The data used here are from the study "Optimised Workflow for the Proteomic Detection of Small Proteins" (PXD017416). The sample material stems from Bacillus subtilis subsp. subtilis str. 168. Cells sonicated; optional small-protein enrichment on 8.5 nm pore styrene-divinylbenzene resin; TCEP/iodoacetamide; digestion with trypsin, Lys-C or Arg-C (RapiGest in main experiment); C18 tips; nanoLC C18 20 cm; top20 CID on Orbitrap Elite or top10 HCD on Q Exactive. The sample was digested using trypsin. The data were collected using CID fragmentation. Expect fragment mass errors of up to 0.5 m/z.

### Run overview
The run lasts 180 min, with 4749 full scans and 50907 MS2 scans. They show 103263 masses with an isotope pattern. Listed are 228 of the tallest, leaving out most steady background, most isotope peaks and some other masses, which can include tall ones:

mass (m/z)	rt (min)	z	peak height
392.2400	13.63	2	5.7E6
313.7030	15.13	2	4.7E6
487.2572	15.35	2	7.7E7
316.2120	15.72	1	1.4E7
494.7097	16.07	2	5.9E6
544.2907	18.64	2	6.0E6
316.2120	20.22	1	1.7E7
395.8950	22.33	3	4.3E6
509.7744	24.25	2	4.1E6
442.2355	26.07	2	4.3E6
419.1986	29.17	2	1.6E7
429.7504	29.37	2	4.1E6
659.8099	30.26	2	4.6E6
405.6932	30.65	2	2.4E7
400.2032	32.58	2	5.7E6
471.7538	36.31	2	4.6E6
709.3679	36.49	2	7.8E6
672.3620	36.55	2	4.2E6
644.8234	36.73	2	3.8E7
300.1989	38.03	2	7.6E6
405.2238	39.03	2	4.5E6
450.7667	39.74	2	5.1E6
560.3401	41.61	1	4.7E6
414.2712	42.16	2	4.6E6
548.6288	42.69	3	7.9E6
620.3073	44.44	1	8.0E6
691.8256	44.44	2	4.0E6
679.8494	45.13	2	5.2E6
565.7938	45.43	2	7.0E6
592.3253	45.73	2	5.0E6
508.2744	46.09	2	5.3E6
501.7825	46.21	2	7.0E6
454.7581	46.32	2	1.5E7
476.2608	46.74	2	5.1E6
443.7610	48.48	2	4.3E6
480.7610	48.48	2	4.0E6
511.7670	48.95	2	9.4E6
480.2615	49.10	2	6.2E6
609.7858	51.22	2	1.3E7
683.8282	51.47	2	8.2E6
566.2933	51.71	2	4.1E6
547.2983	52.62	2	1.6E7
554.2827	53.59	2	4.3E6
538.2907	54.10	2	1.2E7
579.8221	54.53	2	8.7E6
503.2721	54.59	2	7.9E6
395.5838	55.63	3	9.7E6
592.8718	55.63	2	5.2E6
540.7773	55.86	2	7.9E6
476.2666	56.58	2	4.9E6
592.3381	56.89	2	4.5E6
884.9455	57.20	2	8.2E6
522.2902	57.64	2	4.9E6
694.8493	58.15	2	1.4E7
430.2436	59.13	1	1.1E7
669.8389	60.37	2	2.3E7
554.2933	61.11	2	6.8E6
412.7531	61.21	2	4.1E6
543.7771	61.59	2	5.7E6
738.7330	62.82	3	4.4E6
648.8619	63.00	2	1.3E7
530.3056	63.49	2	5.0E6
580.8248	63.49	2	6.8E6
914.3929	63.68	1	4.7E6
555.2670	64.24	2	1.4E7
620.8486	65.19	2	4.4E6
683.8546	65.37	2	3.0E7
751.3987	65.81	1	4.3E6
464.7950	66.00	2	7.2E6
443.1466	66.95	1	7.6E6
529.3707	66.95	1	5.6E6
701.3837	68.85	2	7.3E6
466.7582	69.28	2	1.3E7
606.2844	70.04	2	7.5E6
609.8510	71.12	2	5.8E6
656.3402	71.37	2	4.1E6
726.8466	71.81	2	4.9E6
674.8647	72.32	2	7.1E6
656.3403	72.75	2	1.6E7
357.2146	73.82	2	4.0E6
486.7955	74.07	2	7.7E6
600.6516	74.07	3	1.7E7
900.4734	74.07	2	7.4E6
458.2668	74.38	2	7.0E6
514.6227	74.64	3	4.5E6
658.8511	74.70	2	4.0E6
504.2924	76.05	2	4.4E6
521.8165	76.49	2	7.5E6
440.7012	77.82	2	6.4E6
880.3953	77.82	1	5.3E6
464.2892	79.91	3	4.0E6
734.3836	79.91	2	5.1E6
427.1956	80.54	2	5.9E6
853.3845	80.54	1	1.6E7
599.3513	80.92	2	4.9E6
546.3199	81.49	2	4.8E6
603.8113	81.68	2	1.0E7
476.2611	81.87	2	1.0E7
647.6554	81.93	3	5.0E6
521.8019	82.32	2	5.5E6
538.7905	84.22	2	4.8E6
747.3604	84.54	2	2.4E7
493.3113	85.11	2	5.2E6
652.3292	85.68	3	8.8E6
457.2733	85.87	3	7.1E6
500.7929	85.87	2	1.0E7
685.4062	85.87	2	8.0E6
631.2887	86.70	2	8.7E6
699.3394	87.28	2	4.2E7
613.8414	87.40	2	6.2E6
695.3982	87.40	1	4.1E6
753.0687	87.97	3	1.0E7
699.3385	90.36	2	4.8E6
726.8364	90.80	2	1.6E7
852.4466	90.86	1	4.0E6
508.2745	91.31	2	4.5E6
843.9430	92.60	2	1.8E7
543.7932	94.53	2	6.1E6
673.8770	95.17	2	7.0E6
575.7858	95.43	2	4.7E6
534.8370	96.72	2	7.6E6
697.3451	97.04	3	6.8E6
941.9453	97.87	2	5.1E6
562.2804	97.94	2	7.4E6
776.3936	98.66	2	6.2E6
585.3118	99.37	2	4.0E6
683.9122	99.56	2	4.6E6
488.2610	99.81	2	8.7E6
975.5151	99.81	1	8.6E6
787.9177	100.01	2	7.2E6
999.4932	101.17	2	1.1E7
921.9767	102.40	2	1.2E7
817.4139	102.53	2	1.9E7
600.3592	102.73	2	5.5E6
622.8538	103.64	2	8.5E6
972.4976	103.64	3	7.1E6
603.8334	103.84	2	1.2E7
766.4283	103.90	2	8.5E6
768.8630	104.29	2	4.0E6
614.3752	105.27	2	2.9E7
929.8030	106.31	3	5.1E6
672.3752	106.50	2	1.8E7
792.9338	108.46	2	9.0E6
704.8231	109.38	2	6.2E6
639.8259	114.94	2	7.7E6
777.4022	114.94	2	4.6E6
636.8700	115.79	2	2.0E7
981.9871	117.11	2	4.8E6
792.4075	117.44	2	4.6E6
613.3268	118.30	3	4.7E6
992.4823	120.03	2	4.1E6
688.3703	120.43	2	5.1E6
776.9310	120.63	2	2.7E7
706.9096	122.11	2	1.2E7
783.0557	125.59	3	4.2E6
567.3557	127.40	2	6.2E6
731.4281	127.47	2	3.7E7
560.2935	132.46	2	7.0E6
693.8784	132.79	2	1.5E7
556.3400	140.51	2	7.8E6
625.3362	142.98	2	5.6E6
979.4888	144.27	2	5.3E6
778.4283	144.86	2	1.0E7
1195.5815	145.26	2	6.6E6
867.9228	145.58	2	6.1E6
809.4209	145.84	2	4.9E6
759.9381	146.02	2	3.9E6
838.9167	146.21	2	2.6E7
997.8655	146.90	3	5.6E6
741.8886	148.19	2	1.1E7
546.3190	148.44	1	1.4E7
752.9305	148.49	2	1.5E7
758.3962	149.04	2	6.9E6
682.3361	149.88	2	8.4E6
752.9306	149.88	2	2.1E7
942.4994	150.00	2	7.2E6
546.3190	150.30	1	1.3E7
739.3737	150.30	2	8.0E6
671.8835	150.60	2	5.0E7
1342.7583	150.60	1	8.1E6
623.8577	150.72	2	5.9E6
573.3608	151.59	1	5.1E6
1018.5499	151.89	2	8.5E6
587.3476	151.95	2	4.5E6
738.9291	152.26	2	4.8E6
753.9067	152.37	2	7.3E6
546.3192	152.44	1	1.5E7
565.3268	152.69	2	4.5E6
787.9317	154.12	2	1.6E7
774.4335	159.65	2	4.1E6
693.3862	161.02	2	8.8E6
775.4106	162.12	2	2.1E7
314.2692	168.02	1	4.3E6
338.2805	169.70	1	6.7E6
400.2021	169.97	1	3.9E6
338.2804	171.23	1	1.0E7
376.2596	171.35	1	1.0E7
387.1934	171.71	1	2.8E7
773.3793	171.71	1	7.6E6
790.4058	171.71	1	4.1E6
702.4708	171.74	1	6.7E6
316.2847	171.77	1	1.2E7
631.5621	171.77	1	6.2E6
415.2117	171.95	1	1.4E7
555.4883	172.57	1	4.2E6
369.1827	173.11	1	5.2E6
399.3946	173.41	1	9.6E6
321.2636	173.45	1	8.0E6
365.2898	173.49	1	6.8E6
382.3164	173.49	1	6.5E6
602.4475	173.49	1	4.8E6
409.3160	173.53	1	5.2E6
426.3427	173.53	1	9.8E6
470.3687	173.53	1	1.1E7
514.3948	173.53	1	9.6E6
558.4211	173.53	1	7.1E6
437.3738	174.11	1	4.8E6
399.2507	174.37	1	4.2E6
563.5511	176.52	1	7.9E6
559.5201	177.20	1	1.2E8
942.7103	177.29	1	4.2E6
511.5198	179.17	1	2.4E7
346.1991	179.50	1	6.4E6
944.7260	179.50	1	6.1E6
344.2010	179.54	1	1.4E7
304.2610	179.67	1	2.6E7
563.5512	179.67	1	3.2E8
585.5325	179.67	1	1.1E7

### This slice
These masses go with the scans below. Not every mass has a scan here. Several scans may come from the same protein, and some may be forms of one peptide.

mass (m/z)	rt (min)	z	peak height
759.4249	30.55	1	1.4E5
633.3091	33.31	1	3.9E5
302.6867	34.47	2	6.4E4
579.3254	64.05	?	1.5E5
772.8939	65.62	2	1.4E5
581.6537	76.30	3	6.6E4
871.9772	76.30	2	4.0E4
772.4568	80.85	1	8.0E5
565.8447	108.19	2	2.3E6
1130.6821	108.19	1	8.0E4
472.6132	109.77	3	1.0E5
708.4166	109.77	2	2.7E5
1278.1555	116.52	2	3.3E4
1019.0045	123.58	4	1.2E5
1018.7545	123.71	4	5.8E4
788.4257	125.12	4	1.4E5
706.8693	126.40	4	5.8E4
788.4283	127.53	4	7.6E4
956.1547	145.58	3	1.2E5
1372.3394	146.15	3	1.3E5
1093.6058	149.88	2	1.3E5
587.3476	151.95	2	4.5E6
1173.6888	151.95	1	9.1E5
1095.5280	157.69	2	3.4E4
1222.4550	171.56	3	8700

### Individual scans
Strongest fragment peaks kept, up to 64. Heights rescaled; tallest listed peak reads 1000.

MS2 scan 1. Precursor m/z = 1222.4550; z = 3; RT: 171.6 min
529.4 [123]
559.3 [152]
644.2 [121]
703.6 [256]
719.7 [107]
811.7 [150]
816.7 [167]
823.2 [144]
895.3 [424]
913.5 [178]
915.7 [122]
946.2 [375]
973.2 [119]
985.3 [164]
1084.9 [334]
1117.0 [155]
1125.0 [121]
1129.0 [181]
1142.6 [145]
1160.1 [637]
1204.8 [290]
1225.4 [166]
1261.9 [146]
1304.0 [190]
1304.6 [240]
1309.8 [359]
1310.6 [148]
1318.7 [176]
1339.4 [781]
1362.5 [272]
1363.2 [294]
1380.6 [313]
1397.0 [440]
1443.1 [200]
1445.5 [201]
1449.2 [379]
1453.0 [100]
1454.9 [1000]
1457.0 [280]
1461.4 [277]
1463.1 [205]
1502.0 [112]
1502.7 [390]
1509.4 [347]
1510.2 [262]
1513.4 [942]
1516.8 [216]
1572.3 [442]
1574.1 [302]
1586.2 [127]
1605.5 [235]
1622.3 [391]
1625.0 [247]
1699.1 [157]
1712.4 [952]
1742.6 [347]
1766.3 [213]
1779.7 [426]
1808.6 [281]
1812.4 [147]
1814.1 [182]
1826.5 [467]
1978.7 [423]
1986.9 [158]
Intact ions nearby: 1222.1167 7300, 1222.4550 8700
Peak labels: nothing assigned
Possible sequences: no reliable match

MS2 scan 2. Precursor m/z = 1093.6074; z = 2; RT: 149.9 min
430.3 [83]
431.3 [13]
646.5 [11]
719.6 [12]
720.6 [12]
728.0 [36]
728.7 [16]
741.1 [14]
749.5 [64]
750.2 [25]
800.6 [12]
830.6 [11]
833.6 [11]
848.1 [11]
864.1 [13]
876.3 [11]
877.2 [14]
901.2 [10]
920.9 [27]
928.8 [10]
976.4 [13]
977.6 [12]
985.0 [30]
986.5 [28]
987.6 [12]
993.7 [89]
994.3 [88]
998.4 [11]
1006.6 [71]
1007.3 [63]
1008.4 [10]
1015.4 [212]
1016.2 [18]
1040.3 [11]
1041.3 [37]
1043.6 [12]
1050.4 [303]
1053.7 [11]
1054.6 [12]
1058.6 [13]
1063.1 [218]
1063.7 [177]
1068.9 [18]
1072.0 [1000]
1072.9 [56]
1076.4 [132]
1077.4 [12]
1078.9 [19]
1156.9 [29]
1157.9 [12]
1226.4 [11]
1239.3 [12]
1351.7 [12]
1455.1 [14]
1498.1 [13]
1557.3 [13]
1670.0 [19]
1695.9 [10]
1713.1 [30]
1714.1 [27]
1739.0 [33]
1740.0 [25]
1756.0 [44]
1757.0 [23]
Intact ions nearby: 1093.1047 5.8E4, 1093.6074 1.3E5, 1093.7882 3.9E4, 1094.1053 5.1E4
Peak labels: nothing assigned
Possible sequences: unidentified

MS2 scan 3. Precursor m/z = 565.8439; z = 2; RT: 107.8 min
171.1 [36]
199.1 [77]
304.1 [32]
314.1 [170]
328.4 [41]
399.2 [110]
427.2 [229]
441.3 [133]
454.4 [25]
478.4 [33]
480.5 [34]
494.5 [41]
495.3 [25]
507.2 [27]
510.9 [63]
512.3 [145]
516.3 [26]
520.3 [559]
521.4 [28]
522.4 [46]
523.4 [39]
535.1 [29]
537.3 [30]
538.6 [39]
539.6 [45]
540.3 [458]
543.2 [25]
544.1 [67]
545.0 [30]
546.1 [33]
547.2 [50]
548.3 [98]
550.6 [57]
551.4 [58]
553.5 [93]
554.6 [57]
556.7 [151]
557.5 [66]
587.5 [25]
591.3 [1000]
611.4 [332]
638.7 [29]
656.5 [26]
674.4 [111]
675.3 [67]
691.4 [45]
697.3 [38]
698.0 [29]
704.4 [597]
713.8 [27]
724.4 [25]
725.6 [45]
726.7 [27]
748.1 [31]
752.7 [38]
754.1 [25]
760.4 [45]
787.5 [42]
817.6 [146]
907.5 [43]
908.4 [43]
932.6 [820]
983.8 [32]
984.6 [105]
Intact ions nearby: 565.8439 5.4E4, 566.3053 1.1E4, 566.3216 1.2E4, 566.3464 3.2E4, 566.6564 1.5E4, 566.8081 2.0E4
Peak labels:
- 520.3: y4
- 591.3: y5 +A
- 704.4: y6 +L
- 817.6: y7 +L
- 932.6: y8 +D
- 199.1: b2 +VV
- 314.1: b3 +D
- 427.2: b4 +L
- 540.3: b5 +L
- 611.4: b6 +A
- 984.6: b9 +PYI
- 522.4: b5-18
- 171.1: a2
- 399.2: a4
- 512.3: a5
- 556.7: p-18^2+
- 521.4: y4 13C
Possible sequences:
#1 VVDLLAPYIK (99%)

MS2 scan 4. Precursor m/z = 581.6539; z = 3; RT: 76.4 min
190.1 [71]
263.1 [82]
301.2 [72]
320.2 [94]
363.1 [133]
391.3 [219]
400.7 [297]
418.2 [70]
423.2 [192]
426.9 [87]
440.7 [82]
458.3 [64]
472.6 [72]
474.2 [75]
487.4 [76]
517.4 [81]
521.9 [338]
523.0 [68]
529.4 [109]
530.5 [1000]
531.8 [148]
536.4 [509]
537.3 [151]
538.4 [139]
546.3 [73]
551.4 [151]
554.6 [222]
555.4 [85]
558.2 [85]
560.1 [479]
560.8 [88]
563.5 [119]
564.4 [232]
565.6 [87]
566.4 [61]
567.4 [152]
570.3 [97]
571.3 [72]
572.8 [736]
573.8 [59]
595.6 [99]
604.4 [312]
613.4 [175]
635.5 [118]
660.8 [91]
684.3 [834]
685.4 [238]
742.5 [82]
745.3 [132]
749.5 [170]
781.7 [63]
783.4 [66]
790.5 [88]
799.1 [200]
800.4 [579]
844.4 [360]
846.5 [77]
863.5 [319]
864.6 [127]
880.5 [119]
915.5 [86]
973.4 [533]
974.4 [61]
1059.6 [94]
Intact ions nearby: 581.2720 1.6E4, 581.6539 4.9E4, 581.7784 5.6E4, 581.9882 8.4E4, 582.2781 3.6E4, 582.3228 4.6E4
Peak labels:
- 423.2: y3 +YIK
- 536.4: y4 +I
- 635.5: y5 +V
- 749.5: y6 +N
- 863.5: y7 +N
- 1059.6: y9 +PV
- 530.5: y9^2+
- 190.1: b3^2+ +KYS
- 613.4: b5 +SF
- 684.3: b6 +A
- 391.3: b7^2+ +P
- 880.5: b8 +V
- 440.7: b8^2+
- 604.4: b11^2+ +NNV
- 660.8: b12^2+ +I
- 742.5: b13^2+ +Y
- 846.5: y7-17
- 799.1: b14^2+ or y14-18^2+
- 537.3: y4 13C
- 685.4: b6 13C
- 864.6: y7 13C
Possible sequences:
#1 KYSSFAPVNNVIYIK (99%)

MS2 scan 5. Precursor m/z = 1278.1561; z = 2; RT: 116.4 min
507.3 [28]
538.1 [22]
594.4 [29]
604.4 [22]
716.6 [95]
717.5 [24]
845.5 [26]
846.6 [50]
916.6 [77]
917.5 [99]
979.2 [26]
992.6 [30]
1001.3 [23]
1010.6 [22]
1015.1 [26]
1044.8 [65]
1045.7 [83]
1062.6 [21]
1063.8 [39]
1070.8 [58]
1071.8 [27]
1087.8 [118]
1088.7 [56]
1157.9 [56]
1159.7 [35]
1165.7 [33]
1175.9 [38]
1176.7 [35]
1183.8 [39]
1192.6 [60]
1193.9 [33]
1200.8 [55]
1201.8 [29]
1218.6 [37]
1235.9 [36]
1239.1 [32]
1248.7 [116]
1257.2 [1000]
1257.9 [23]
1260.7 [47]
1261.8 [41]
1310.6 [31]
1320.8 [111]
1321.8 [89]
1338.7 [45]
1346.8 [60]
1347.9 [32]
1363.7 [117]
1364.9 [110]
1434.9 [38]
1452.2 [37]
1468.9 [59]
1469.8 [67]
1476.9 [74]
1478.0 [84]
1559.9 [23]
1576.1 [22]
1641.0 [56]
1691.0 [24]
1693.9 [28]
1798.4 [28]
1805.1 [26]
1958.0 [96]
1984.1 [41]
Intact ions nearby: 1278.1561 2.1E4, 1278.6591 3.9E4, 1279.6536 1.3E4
Peak labels:
- 716.6: y6
- 845.5: y7 +E
- 916.6: y8 +A
- 1087.8: y9 +K[Carbamyl]
- 1200.8: y10 +I
- 1363.7: y11 +Y
- 1476.9: y12 +I
- 1576.1: y13 +V
- 1192.6: b11
- 1468.9: b13 +YI
- 1183.8: y10-17
- 1346.8: y11-17
- 1062.6: b10-17
- 1338.7: b12-17
- 1693.9: b15-17
- 717.5: y6 13C
- 1088.7: y9 13C
- 1201.8: y10 13C
- 1347.9: y11-17 13C
- 1364.9: y11 13C
- 1478.0: y12 13C
Possible sequences:
#1 YSSFAPVNNVIYIK[Carbamyl]AEPTEELK (40%)

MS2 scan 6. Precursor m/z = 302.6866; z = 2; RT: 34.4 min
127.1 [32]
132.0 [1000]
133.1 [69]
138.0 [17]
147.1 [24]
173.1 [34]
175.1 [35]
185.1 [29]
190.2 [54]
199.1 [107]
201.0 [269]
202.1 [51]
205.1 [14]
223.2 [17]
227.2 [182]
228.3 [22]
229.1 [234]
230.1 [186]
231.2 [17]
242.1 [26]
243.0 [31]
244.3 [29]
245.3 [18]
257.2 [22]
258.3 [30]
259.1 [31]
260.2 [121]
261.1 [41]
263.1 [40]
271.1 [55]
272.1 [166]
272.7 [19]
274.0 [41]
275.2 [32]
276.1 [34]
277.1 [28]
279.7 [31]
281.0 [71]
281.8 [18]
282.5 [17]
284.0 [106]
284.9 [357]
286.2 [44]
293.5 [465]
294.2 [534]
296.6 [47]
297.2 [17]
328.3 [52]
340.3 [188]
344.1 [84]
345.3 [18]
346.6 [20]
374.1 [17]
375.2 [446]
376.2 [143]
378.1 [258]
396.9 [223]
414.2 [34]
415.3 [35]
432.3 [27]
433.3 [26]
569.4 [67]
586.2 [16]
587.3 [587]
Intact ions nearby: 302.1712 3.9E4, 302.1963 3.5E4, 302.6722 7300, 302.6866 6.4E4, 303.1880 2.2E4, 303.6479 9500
Peak labels: nothing assigned
Possible sequences: no confident match

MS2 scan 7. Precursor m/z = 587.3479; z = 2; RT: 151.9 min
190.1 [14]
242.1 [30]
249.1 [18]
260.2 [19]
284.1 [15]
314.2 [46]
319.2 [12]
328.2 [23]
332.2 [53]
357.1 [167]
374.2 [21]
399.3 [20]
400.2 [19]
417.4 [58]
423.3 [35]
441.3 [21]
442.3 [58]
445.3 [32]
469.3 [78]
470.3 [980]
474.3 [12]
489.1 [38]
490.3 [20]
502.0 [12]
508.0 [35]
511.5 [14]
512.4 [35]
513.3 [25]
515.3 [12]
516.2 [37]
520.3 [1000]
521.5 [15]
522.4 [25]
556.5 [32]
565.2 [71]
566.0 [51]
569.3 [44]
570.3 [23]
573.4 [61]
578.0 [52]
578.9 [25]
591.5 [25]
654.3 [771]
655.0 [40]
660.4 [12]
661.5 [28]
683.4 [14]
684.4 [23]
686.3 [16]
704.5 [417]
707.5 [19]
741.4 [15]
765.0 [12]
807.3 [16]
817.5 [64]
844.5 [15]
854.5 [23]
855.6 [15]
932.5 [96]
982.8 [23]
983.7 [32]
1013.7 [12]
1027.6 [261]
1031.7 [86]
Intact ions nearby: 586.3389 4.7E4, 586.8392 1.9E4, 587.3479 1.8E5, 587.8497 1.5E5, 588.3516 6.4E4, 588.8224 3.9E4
Compared with scan 3, this peptide measures about 43.01 Da heavier. Recurring here: scan 3's y4, y6, y7 and y8. Moved by the same mass: that scan's b2 to 242.1, b3 to 357.1, b4 to 470.3, b6 to 654.3, b9 to 1027.6.
Peak labels:
- 260.2: y2 +IK
- 423.3: y3 +Y
- 520.3: y4 +P
- 704.5: y6 +LA
- 817.5: y7 +L
- 932.5: y8 +D
- 1031.7: y9 +V
- 242.1: b2 +[Carbamyl]-VV
- 357.1: b3 +D
- 470.3: b4 +L
- 654.3: b6 +LA
- 1027.6: b9 +PYI
- 442.3: a4
- 521.5: y4 13C
Possible sequences:
#1 [Carbamyl]-VVDLLAPYIK (90%)

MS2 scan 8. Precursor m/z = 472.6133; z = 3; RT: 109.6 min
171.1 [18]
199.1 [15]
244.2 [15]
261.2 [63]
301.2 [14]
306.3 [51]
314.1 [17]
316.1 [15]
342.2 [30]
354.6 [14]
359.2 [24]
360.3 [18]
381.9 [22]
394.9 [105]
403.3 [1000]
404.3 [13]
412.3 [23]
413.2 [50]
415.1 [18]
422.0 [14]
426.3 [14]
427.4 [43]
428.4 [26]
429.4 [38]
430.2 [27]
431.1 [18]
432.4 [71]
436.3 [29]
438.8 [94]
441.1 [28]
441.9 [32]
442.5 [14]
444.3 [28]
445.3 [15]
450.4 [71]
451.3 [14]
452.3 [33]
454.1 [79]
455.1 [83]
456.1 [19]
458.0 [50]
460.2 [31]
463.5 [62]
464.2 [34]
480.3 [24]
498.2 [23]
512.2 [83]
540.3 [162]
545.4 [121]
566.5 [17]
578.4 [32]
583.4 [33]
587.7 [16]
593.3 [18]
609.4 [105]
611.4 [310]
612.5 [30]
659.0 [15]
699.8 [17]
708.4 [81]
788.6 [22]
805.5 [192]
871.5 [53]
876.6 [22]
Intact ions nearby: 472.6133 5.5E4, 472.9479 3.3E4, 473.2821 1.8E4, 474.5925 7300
Compared with scan 3, the neutral mass is about 285.14 Da heavier. Recurring here: scan 3's b5 and b6. Shifted by that mass: that scan's y4 to 805.5 (y7 here), y5 to 876.6 (y8 here).
Peak labels:
- 261.2: y3 +GGK
- 432.4: y4 +K[Carbamyl]
- 545.4: y5 +I
- 805.5: y7 +PY
- 403.3: y7^2+
- 876.6: y8 +A
- 438.8: y8^2+
- 609.4: y11^2+ +DLL
- 540.3: b5
- 611.4: b6 +A
- 306.3: b6^2+
- 871.5: b8 +PY
- 436.3: b8^2+
- 578.4: b10^2+ +IK[Carbamyl]
- 394.9: y7-17^2+
- 708.4: y6 or b7
- 612.5: b6 13C
Possible sequences:
#1 VVDLLAPYIK[Carbamyl]GGK (90%)

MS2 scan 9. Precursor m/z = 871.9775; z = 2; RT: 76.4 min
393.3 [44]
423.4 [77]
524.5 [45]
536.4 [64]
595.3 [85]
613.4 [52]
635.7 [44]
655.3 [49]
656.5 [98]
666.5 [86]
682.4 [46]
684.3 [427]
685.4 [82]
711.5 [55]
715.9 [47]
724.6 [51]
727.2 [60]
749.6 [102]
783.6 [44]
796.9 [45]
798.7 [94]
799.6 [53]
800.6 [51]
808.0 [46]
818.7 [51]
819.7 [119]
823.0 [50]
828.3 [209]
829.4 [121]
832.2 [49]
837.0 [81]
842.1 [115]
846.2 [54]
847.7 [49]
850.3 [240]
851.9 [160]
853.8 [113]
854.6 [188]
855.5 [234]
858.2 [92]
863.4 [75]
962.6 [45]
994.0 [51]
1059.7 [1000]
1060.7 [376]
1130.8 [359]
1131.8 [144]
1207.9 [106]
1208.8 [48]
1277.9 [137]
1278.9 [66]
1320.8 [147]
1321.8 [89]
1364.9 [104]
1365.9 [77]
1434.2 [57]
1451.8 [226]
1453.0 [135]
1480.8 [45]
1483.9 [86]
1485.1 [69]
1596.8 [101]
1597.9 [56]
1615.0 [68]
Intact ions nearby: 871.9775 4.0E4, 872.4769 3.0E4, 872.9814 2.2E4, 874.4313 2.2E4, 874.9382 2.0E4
Same neutral mass as scan 4, in a different charge state and at about the same time. The peaks in common include that scan's b5, b6, y3, y4, y5, y6 and y9.
Peak labels:
- 423.4: y3 +YIK
- 536.4: y4 +I
- 635.7: y5 +V
- 749.6: y6 +N
- 962.6: y8 +VN
- 1059.7: y9 +P
- 1130.8: y10 +A
- 1277.9: y11 +F
- 1364.9: y12 +S
- 1451.8: y13 +S
- 1615.0: y14 +Y
- 808.0: y14^2+
- 613.4: b5
- 684.3: b6 +A
- 1207.9: b11
- 1320.8: b12 +I
- 1483.9: b13 +Y
- 1596.8: b14 +I
- 666.5: b6-18
- 656.5: a6
- 685.4: b6 13C
- 1060.7: y9 13C
- 1131.8: y10 13C
- 1208.8: b11 13C
- 1278.9: y11 13C
- 1321.8: b12 13C
- 1365.9: y12 13C
- 1453.0: y13 13C
Possible sequences:
#1 KYSSFAPVNNVIYIK (99%)

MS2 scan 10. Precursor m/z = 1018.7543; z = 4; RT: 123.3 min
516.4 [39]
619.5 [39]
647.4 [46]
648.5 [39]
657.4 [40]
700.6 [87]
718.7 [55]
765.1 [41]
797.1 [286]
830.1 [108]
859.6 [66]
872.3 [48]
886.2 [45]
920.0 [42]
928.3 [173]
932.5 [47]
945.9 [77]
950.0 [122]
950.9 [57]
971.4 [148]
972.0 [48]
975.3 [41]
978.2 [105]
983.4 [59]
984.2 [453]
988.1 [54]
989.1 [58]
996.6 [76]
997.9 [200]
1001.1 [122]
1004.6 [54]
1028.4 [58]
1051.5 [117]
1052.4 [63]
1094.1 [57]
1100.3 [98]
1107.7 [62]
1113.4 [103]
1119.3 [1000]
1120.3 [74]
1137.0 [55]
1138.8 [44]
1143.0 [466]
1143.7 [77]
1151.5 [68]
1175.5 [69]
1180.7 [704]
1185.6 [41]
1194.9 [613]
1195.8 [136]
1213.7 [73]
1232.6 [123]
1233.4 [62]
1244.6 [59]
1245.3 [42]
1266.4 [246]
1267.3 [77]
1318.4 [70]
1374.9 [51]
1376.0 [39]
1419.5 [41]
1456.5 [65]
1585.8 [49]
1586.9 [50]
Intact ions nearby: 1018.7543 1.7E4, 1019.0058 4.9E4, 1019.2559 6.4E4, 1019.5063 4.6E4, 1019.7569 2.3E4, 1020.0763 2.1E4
Peak labels:
- 657.4: y6
- 859.6: y8 +SD
- 996.6: y9 +H
- 928.3: y17^2+
- 1194.9: y22^2+
- 797.1: y22^3+
- 830.1: y23^3+ +V
- 1374.9: y25^2+ +NF
- 1456.5: y26^2+ +Y
- 971.4: y26^3+
- 1119.3: y30^3+
- 1143.0: y31^3+ +A
- 1180.7: y32^3+ +L
- 1232.6: y34^3+ +GV
- 647.4: b6
- 1585.8: b14
- 516.4: b5-18
- 700.6: b7-18
- 1586.9: b14 13C
Possible sequences:
#1 LYTGVLAGEQEYNFVPHVTVGQNLSDDEHSDVLGQLK (90%)

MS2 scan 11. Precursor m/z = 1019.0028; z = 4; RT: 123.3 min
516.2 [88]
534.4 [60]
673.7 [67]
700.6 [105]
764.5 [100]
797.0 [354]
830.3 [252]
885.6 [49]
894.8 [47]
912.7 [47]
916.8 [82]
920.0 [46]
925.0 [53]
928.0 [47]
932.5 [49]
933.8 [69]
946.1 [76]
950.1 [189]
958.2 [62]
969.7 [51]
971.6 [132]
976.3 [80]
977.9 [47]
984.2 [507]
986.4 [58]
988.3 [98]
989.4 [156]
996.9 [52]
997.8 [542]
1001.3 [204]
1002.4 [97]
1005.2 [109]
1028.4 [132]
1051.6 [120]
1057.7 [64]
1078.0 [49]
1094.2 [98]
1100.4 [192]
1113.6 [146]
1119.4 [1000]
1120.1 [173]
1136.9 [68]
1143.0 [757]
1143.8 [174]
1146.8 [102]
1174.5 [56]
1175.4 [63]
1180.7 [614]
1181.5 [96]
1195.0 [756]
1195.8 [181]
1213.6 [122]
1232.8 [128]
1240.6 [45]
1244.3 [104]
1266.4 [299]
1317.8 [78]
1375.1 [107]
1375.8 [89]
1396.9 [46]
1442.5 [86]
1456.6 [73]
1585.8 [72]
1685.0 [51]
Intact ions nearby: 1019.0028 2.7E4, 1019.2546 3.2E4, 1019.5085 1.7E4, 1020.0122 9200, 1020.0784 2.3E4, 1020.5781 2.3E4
Peak labels:
- 1240.6: y11
- 1442.5: y13 +SD
- 977.9: y18^2+
- 1028.4: y19^2+ +T
- 1078.0: y20^2+ +V
- 1146.8: y21^2+ +H
- 1195.0: y22^2+ +P
- 797.0: y22^3+
- 830.3: y23^3+ +V
- 1375.1: y25^2+ +NF
- 1456.6: y26^2+ +Y
- 971.6: y26^3+
- 1119.4: y30^3+
- 1143.0: y31^3+ +A
- 1180.7: y32^3+ +L
- 1232.8: y34^3+ +GV
- 534.4: b5
- 1585.8: b14
- 1685.0: b15 +V
- 516.2: b5-18
- 1100.4: y29^3+ or b20-18^2+
Possible sequences:
#1 LYTGVLAGEQEYNFVPHVTVGQN[Deamidated]LSDDEHSDVLGQLK (50%)
#2 LYTGVLAGEQEYNFVPHVTVGQ[Deamidated]NLSDDEHSDVLGQLK (20%)
#3 LYTGVLAGEQEYNFVPHVTVGQNLSDDEHSDVLGQLK isolated at M+1 (10%)

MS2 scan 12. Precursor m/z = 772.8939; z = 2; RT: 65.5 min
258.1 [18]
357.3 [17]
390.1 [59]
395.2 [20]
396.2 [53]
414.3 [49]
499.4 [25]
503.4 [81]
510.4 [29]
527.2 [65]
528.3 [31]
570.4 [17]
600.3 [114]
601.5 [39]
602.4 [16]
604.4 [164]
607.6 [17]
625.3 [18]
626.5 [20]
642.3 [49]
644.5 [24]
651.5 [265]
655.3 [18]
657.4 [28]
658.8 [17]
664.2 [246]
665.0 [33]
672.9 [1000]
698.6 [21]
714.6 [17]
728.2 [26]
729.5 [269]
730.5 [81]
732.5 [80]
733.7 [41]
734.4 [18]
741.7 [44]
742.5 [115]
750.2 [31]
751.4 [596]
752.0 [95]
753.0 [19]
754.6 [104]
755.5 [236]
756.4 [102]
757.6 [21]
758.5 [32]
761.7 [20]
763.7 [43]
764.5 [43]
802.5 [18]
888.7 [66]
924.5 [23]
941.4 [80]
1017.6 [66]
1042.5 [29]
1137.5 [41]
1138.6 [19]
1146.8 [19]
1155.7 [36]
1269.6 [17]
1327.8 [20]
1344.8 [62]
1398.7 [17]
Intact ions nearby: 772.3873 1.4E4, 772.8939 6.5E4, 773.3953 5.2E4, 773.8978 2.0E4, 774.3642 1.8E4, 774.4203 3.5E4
Peak labels:
- 390.1: y3 +NEK
- 503.4: y4 +L
- 604.4: y5 +T
- 888.7: y7 +LK[Carbamyl]
- 1017.6: y8 +E
- 1344.8: y11 +PTE
- 672.9: y11^2+
- 657.4: b6
- 941.4: b8 +LK[Carbamyl]
- 1042.5: b9 +T
- 1155.7: b10 +L
- 1398.7: b12 +NE
- 758.5: y6-17
- 664.2: y11-18^2+
- 510.4: b5-18
- 924.5: b8-17
- 1137.5: b10-18
- 742.5: a7
Possible sequences:
#1 AEPTEELK[Carbamyl]TLNEK (90%)

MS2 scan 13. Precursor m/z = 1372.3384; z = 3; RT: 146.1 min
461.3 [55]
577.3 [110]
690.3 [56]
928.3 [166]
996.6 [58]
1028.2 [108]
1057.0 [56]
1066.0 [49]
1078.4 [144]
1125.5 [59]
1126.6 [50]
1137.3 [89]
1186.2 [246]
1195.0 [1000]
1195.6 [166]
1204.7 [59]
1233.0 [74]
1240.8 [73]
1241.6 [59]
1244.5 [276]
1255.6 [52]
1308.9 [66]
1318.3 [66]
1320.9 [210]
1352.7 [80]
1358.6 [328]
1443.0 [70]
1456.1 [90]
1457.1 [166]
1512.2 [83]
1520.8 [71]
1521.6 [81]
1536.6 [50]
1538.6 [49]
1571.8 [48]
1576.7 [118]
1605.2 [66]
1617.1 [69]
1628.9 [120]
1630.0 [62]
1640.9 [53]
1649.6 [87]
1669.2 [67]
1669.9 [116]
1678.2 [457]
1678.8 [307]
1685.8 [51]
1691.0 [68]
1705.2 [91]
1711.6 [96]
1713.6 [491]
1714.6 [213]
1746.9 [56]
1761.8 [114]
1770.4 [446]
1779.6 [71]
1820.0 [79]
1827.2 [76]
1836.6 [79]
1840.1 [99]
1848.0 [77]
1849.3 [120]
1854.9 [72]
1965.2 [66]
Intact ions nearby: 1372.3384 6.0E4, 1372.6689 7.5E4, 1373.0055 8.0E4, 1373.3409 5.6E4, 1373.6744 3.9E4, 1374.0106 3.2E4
Peak labels:
- 996.6: y9
- 1125.5: y10 +E
- 1240.8: y11 +D
- 1443.0: y13 +SD
- 1669.9: y15 +NL
- 1854.9: y17 +GQ
- 928.3: y17^2+
- 1028.2: y19^2+ +TV
- 1195.0: y22^2+ +PHV
- 1244.5: y23^2+ +V
- 1456.1: y26^2+ +YNF
- 1520.8: y27^2+ +E
- 1057.0: y28^3+ +Q
- 1649.6: y29^2+ +E
- 1678.2: y30^2+ +G
- 1713.6: y31^2+ +A
- 1848.0: y34^2+ +GVL
- 577.3: b5
- 690.3: b6 +L
- 1204.7: b11
- 1779.6: b32^2+
- 1308.9: y24-18^2+
- 1827.2: b33-18^2+
- 1512.2: y27-18^2+ or y27-17^2+
- 1628.9: b14 or b29^2+
- 1126.6: y10 13C
- 1241.6: y11 13C
Possible sequences:
#1 [Carbamyl]-LYTGVLAGEQEYNFVPHVTVGQNLSDDEHSDVLGQLK (35%)

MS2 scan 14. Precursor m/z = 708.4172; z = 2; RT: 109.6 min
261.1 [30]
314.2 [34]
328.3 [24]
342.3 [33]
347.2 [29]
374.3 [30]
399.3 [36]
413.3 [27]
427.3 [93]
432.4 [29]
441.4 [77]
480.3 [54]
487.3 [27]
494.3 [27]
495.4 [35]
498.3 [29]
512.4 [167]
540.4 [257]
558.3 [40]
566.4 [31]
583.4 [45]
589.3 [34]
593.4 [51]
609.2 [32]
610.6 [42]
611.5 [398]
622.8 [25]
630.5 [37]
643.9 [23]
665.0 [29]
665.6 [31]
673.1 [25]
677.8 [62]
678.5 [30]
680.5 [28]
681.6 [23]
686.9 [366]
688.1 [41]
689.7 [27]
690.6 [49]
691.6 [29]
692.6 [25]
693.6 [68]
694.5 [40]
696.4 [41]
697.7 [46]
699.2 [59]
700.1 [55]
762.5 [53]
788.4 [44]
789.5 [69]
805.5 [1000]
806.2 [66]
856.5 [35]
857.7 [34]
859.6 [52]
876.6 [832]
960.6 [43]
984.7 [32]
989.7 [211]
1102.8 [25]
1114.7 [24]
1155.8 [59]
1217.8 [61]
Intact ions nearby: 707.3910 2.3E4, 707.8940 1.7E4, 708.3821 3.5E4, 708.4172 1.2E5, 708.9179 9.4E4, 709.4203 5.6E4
Same neutral mass as scan 8, at another charge and at about the same time. The peaks in common include that scan's b5, b6, y4, y7 and y8.
Peak labels:
- 432.4: y4
- 805.5: y7 +PYI
- 876.6: y8 +A
- 989.7: y9 +L
- 495.4: y9^2+
- 1102.8: y10 +L
- 1217.8: y11 +D
- 314.2: b3 +VVD
- 427.3: b4 +L
- 540.4: b5 +L
- 611.5: b6 +A
- 984.7: b9 +PYI
- 1155.8: b10 +K[Carbamyl]
- 859.6: y8-17
- 593.4: b6-18
- 399.3: a4
- 512.4: a5
- 583.4: a6
- 680.5: a7
Possible sequences:
#1 VVDLLAPYIK[Carbamyl]GGK (90%)

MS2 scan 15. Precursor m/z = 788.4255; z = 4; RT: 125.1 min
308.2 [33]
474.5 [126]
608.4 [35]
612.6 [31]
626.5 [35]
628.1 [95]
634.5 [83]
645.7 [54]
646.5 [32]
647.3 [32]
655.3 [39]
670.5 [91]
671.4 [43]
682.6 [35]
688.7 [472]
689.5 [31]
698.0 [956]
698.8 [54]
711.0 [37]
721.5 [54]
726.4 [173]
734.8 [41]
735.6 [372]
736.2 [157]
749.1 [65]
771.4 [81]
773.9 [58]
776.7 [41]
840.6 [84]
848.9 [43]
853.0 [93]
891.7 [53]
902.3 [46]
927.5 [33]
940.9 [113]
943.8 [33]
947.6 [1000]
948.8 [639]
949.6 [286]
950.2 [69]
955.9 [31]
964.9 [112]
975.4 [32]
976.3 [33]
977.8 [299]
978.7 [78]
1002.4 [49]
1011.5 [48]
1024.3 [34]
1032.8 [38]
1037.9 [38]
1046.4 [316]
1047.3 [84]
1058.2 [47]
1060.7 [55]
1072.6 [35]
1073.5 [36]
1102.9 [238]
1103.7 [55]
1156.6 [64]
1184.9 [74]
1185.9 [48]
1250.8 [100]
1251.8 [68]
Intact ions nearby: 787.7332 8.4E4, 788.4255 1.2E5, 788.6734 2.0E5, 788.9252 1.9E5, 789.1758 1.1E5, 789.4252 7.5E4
Peak labels:
- 608.4: y5
- 721.5: y6 +I
- 947.6: y8 +PE
- 474.5: y8^2+
- 1060.7: y9 +L
- 628.1: y11^2+ +GH
- 634.5: y16^3+
- 1058.2: y18^2+ +VD
- 771.4: y20^3+ +PV
- 1184.9: y21^2+ +G
- 670.5: b6
- 840.6: b8 +LG
- 1250.8: b12
- 891.7: b16^2+
- 977.8: b18^2+ +DG
- 1046.4: b19^2+ +H
- 698.0: b19^3+
- 1102.9: b20^2+ +L
- 735.6: b20^3+
- 964.9: b26^3+
- 940.9: b25^3+ or b17-17^2+
- 671.4: b6 13C
- 948.8: y8 13C
- 1251.8: b12 13C
Possible sequences:
#1 [Carbamyl]-GRVSQVLGPVVDVRFEDGHLPEIYNAIK (70%)

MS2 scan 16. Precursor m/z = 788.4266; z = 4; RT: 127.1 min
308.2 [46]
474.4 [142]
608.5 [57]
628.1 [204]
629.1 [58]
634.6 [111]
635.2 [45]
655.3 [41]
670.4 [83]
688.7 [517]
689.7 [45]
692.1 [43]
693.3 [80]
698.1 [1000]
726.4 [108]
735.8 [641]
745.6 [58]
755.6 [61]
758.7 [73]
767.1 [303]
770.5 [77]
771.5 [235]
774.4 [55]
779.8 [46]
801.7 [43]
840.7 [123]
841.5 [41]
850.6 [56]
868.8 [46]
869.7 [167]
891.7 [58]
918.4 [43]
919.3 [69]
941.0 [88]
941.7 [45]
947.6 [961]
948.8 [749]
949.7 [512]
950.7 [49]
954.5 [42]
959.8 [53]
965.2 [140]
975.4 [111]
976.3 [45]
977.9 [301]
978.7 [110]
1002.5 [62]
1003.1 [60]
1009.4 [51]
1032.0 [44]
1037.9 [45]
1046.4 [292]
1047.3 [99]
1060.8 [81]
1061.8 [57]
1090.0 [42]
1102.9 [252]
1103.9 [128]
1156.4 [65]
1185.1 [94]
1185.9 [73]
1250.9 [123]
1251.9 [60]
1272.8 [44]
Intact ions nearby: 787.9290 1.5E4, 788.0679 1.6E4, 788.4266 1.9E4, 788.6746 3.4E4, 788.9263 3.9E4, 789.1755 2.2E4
Peak labels:
- 608.5: y5
- 850.6: y7 +EI
- 947.6: y8 +P
- 474.4: y8^2+
- 1060.8: y9 +L
- 628.1: y11^2+ +GH
- 634.6: y16^3+
- 1156.4: y20^2+
- 771.5: y20^3+
- 670.4: b6
- 840.7: b8 +LG
- 1250.9: b12
- 891.7: b16^2+
- 977.9: b18^2+ +DG
- 1046.4: b19^2+ +H
- 698.1: b19^3+
- 1102.9: b20^2+ +L
- 735.8: b20^3+
- 841.5: b8 13C
- 1061.8: y9 13C
- 1251.9: b12 13C
Possible sequences:
#1 [Carbamyl]-GRVSQVLGPVVDVRFEDGHLPEIYNAIK (30%)

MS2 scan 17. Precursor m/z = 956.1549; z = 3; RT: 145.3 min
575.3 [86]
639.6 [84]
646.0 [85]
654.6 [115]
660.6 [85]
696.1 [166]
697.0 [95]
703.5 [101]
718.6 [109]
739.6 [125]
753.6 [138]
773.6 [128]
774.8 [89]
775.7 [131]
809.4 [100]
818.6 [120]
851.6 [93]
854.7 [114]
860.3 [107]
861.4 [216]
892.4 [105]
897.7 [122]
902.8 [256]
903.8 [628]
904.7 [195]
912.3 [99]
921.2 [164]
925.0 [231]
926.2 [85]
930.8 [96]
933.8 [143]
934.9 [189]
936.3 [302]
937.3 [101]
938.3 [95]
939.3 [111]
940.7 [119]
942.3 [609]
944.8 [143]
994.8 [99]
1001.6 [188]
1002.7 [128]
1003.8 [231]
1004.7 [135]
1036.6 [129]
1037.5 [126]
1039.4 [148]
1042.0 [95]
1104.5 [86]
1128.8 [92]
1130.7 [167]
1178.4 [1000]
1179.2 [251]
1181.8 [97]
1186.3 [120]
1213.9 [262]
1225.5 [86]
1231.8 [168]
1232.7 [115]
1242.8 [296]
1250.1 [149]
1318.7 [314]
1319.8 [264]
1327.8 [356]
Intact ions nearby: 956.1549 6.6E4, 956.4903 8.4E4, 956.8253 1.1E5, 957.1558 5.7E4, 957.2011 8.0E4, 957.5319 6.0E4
Peak labels:
- 773.6: y7
- 1001.6: y9 +VE
- 1130.7: y10 +E
- 1231.8: y11 +T
- 1318.7: y12 +S
- 1003.8: y18^2+
- 903.8: y24^3+
- 861.4: b7
- 654.6: b11^2+
- 718.6: b12^2+ +Q
- 818.6: b14^2+ +LS
- 1002.7: y9 13C
- 1232.7: y11 13C
- 1319.8: y12 13C
Possible sequences:
#1 [Carbamyl]-DPIHRQAPSFDQLSTEVEILETGIK (50%)

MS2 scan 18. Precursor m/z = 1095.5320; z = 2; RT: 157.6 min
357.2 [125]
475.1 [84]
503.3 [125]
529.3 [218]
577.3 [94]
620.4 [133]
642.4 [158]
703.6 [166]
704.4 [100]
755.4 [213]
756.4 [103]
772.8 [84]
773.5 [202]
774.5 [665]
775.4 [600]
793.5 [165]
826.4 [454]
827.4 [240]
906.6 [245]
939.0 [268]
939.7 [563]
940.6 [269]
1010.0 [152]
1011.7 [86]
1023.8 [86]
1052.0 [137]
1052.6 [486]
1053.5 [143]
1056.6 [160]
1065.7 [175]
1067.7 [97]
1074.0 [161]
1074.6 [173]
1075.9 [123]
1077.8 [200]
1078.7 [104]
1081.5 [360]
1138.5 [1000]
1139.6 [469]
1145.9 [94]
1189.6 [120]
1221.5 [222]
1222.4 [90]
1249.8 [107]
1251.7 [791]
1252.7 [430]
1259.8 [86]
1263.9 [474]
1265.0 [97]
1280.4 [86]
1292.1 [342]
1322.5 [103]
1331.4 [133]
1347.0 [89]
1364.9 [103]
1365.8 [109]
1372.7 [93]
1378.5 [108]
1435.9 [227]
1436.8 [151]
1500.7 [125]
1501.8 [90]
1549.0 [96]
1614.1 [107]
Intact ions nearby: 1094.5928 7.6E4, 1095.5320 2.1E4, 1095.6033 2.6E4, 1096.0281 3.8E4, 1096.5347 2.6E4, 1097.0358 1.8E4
Peak labels:
- 577.3: y5
- 1081.5: y9
- 1138.5: y10 +G
- 1251.7: y11 +L
- 1364.9: y12 +I
- 1435.9: y13 +A
- 1549.0: y14 +I
- 529.3: b4
- 642.4: b5 +I
- 755.4: b6 +I
- 826.4: b7 +A
- 939.7: b8 +I
- 1052.6: b9 +L
- 1500.7: b13
- 503.3: y4-17
- 756.4: b6 13C
- 827.4: b7 13C
- 940.6: b8 13C
- 1053.5: b9 13C
- 1139.6: y10 13C
- 1252.7: y11 13C
- 1365.8: y12 13C
- 1436.8: y13 13C
- 1501.8: b13 13C
Possible sequences:
#1 [Carbamyl]-ELQDIIAILGM[Oxidation]DELGEEDK (90%)

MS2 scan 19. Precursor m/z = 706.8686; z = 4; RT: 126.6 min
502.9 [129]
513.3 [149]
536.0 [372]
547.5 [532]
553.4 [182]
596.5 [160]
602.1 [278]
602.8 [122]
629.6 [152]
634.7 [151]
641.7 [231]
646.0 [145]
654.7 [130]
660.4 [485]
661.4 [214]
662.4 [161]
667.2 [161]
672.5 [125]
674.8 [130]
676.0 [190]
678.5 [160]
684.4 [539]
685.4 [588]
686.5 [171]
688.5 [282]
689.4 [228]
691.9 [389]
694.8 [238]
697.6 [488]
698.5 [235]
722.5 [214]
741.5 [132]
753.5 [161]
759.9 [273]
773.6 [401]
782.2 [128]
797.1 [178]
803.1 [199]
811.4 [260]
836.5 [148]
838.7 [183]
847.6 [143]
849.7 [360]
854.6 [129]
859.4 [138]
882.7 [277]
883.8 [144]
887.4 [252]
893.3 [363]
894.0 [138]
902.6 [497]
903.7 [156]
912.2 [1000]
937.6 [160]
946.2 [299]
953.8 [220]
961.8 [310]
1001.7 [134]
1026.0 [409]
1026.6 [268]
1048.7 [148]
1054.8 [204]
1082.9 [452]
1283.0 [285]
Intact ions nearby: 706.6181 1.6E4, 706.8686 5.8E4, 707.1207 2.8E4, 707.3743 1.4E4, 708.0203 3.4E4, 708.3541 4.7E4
Peak labels:
- 547.5: y5
- 660.4: y6 +L
- 773.6: y7 +I
- 902.6: y8 +E
- 1001.7: y9 +V
- 753.5: b13^2+
- 797.1: b14^2+ +S
- 847.6: b15^2+ +T
- 961.8: b17^2+ +EV
- 1026.0: b18^2+ +E
- 1082.9: b19^2+ +I
- 1283.0: b23^2+
- 893.3: b24^3+ +I
- 661.4: y6 13C
- 903.7: y8 13C
Possible sequences:
#1 DPIHRQAPSFDQLSTEVEILETGIK isolated at M+1 (90%)

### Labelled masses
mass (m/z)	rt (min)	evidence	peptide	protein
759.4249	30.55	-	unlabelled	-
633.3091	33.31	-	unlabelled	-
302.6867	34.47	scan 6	unlabelled	-
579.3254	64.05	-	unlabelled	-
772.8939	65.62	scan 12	AEPTEELK[Carbamyl]TLNEK	yjcG
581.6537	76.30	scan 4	KYSSFAPVNNVIYIK	yjcG
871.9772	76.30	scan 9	KYSSFAPVNNVIYIK	yjcG
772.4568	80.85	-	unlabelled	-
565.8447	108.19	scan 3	VVDLLAPYIK	atpD
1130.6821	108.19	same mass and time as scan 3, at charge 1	VVDLLAPYIK	atpD
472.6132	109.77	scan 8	VVDLLAPYIK[Carbamyl]GGK	atpD
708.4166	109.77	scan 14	VVDLLAPYIK[Carbamyl]GGK	atpD
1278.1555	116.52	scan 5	YSSFAPVNNVIYIK[Carbamyl]AEPTEELK (only a guess)	yjcG, if the peptide is right
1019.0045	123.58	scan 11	LYTGVLAGEQEYNFVPHVTVGQN[Deamidated]LSDDEHSDVLGQLK (only a guess)	yjcG, if the peptide is right
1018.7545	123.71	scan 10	LYTGVLAGEQEYNFVPHVTVGQNLSDDEHSDVLGQLK	yjcG
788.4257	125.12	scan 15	[Carbamyl]-GRVSQVLGPVVDVRFEDGHLPEIYNAIK (uncertain)	atpD, if the peptide is right
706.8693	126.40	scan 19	DPIHRQAPSFDQLSTEVEILETGIK isolated at M+1	atpD
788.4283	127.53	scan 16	[Carbamyl]-GRVSQVLGPVVDVRFEDGHLPEIYNAIK (only a guess)	atpD, if the peptide is right
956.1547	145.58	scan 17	[Carbamyl]-DPIHRQAPSFDQLSTEVEILETGIK (uncertain)	atpD, if the peptide is right
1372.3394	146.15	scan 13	[Carbamyl]-LYTGVLAGEQEYNFVPHVTVGQNLSDDEHSDVLGQLK (only a guess)	yjcG, if the peptide is right
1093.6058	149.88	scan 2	unlabelled	-
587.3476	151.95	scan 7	[Carbamyl]-VVDLLAPYIK	atpD
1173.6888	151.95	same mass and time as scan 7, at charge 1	[Carbamyl]-VVDLLAPYIK	atpD
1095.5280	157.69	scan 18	[Carbamyl]-ELQDIIAILGM[Oxidation]DELGEEDK	atpD
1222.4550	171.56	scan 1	unlabelled	-

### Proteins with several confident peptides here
- Scans 3, 7, 8, 14, 18 and 19: 4 peptides of ATP synthase subunit beta (atpD, P37809). These scans cover residues 116-153 and 379-397 of its 473 residues. Scans 15, 16 and 17 may belong here too.
- Scans 4, 9, 10 and 12: 3 peptides of Putative phosphoesterase YjcG (yjcG, O31629). These scans cover residues 71-135 of its 171 residues. Scans 5, 11 and 13 may belong here too.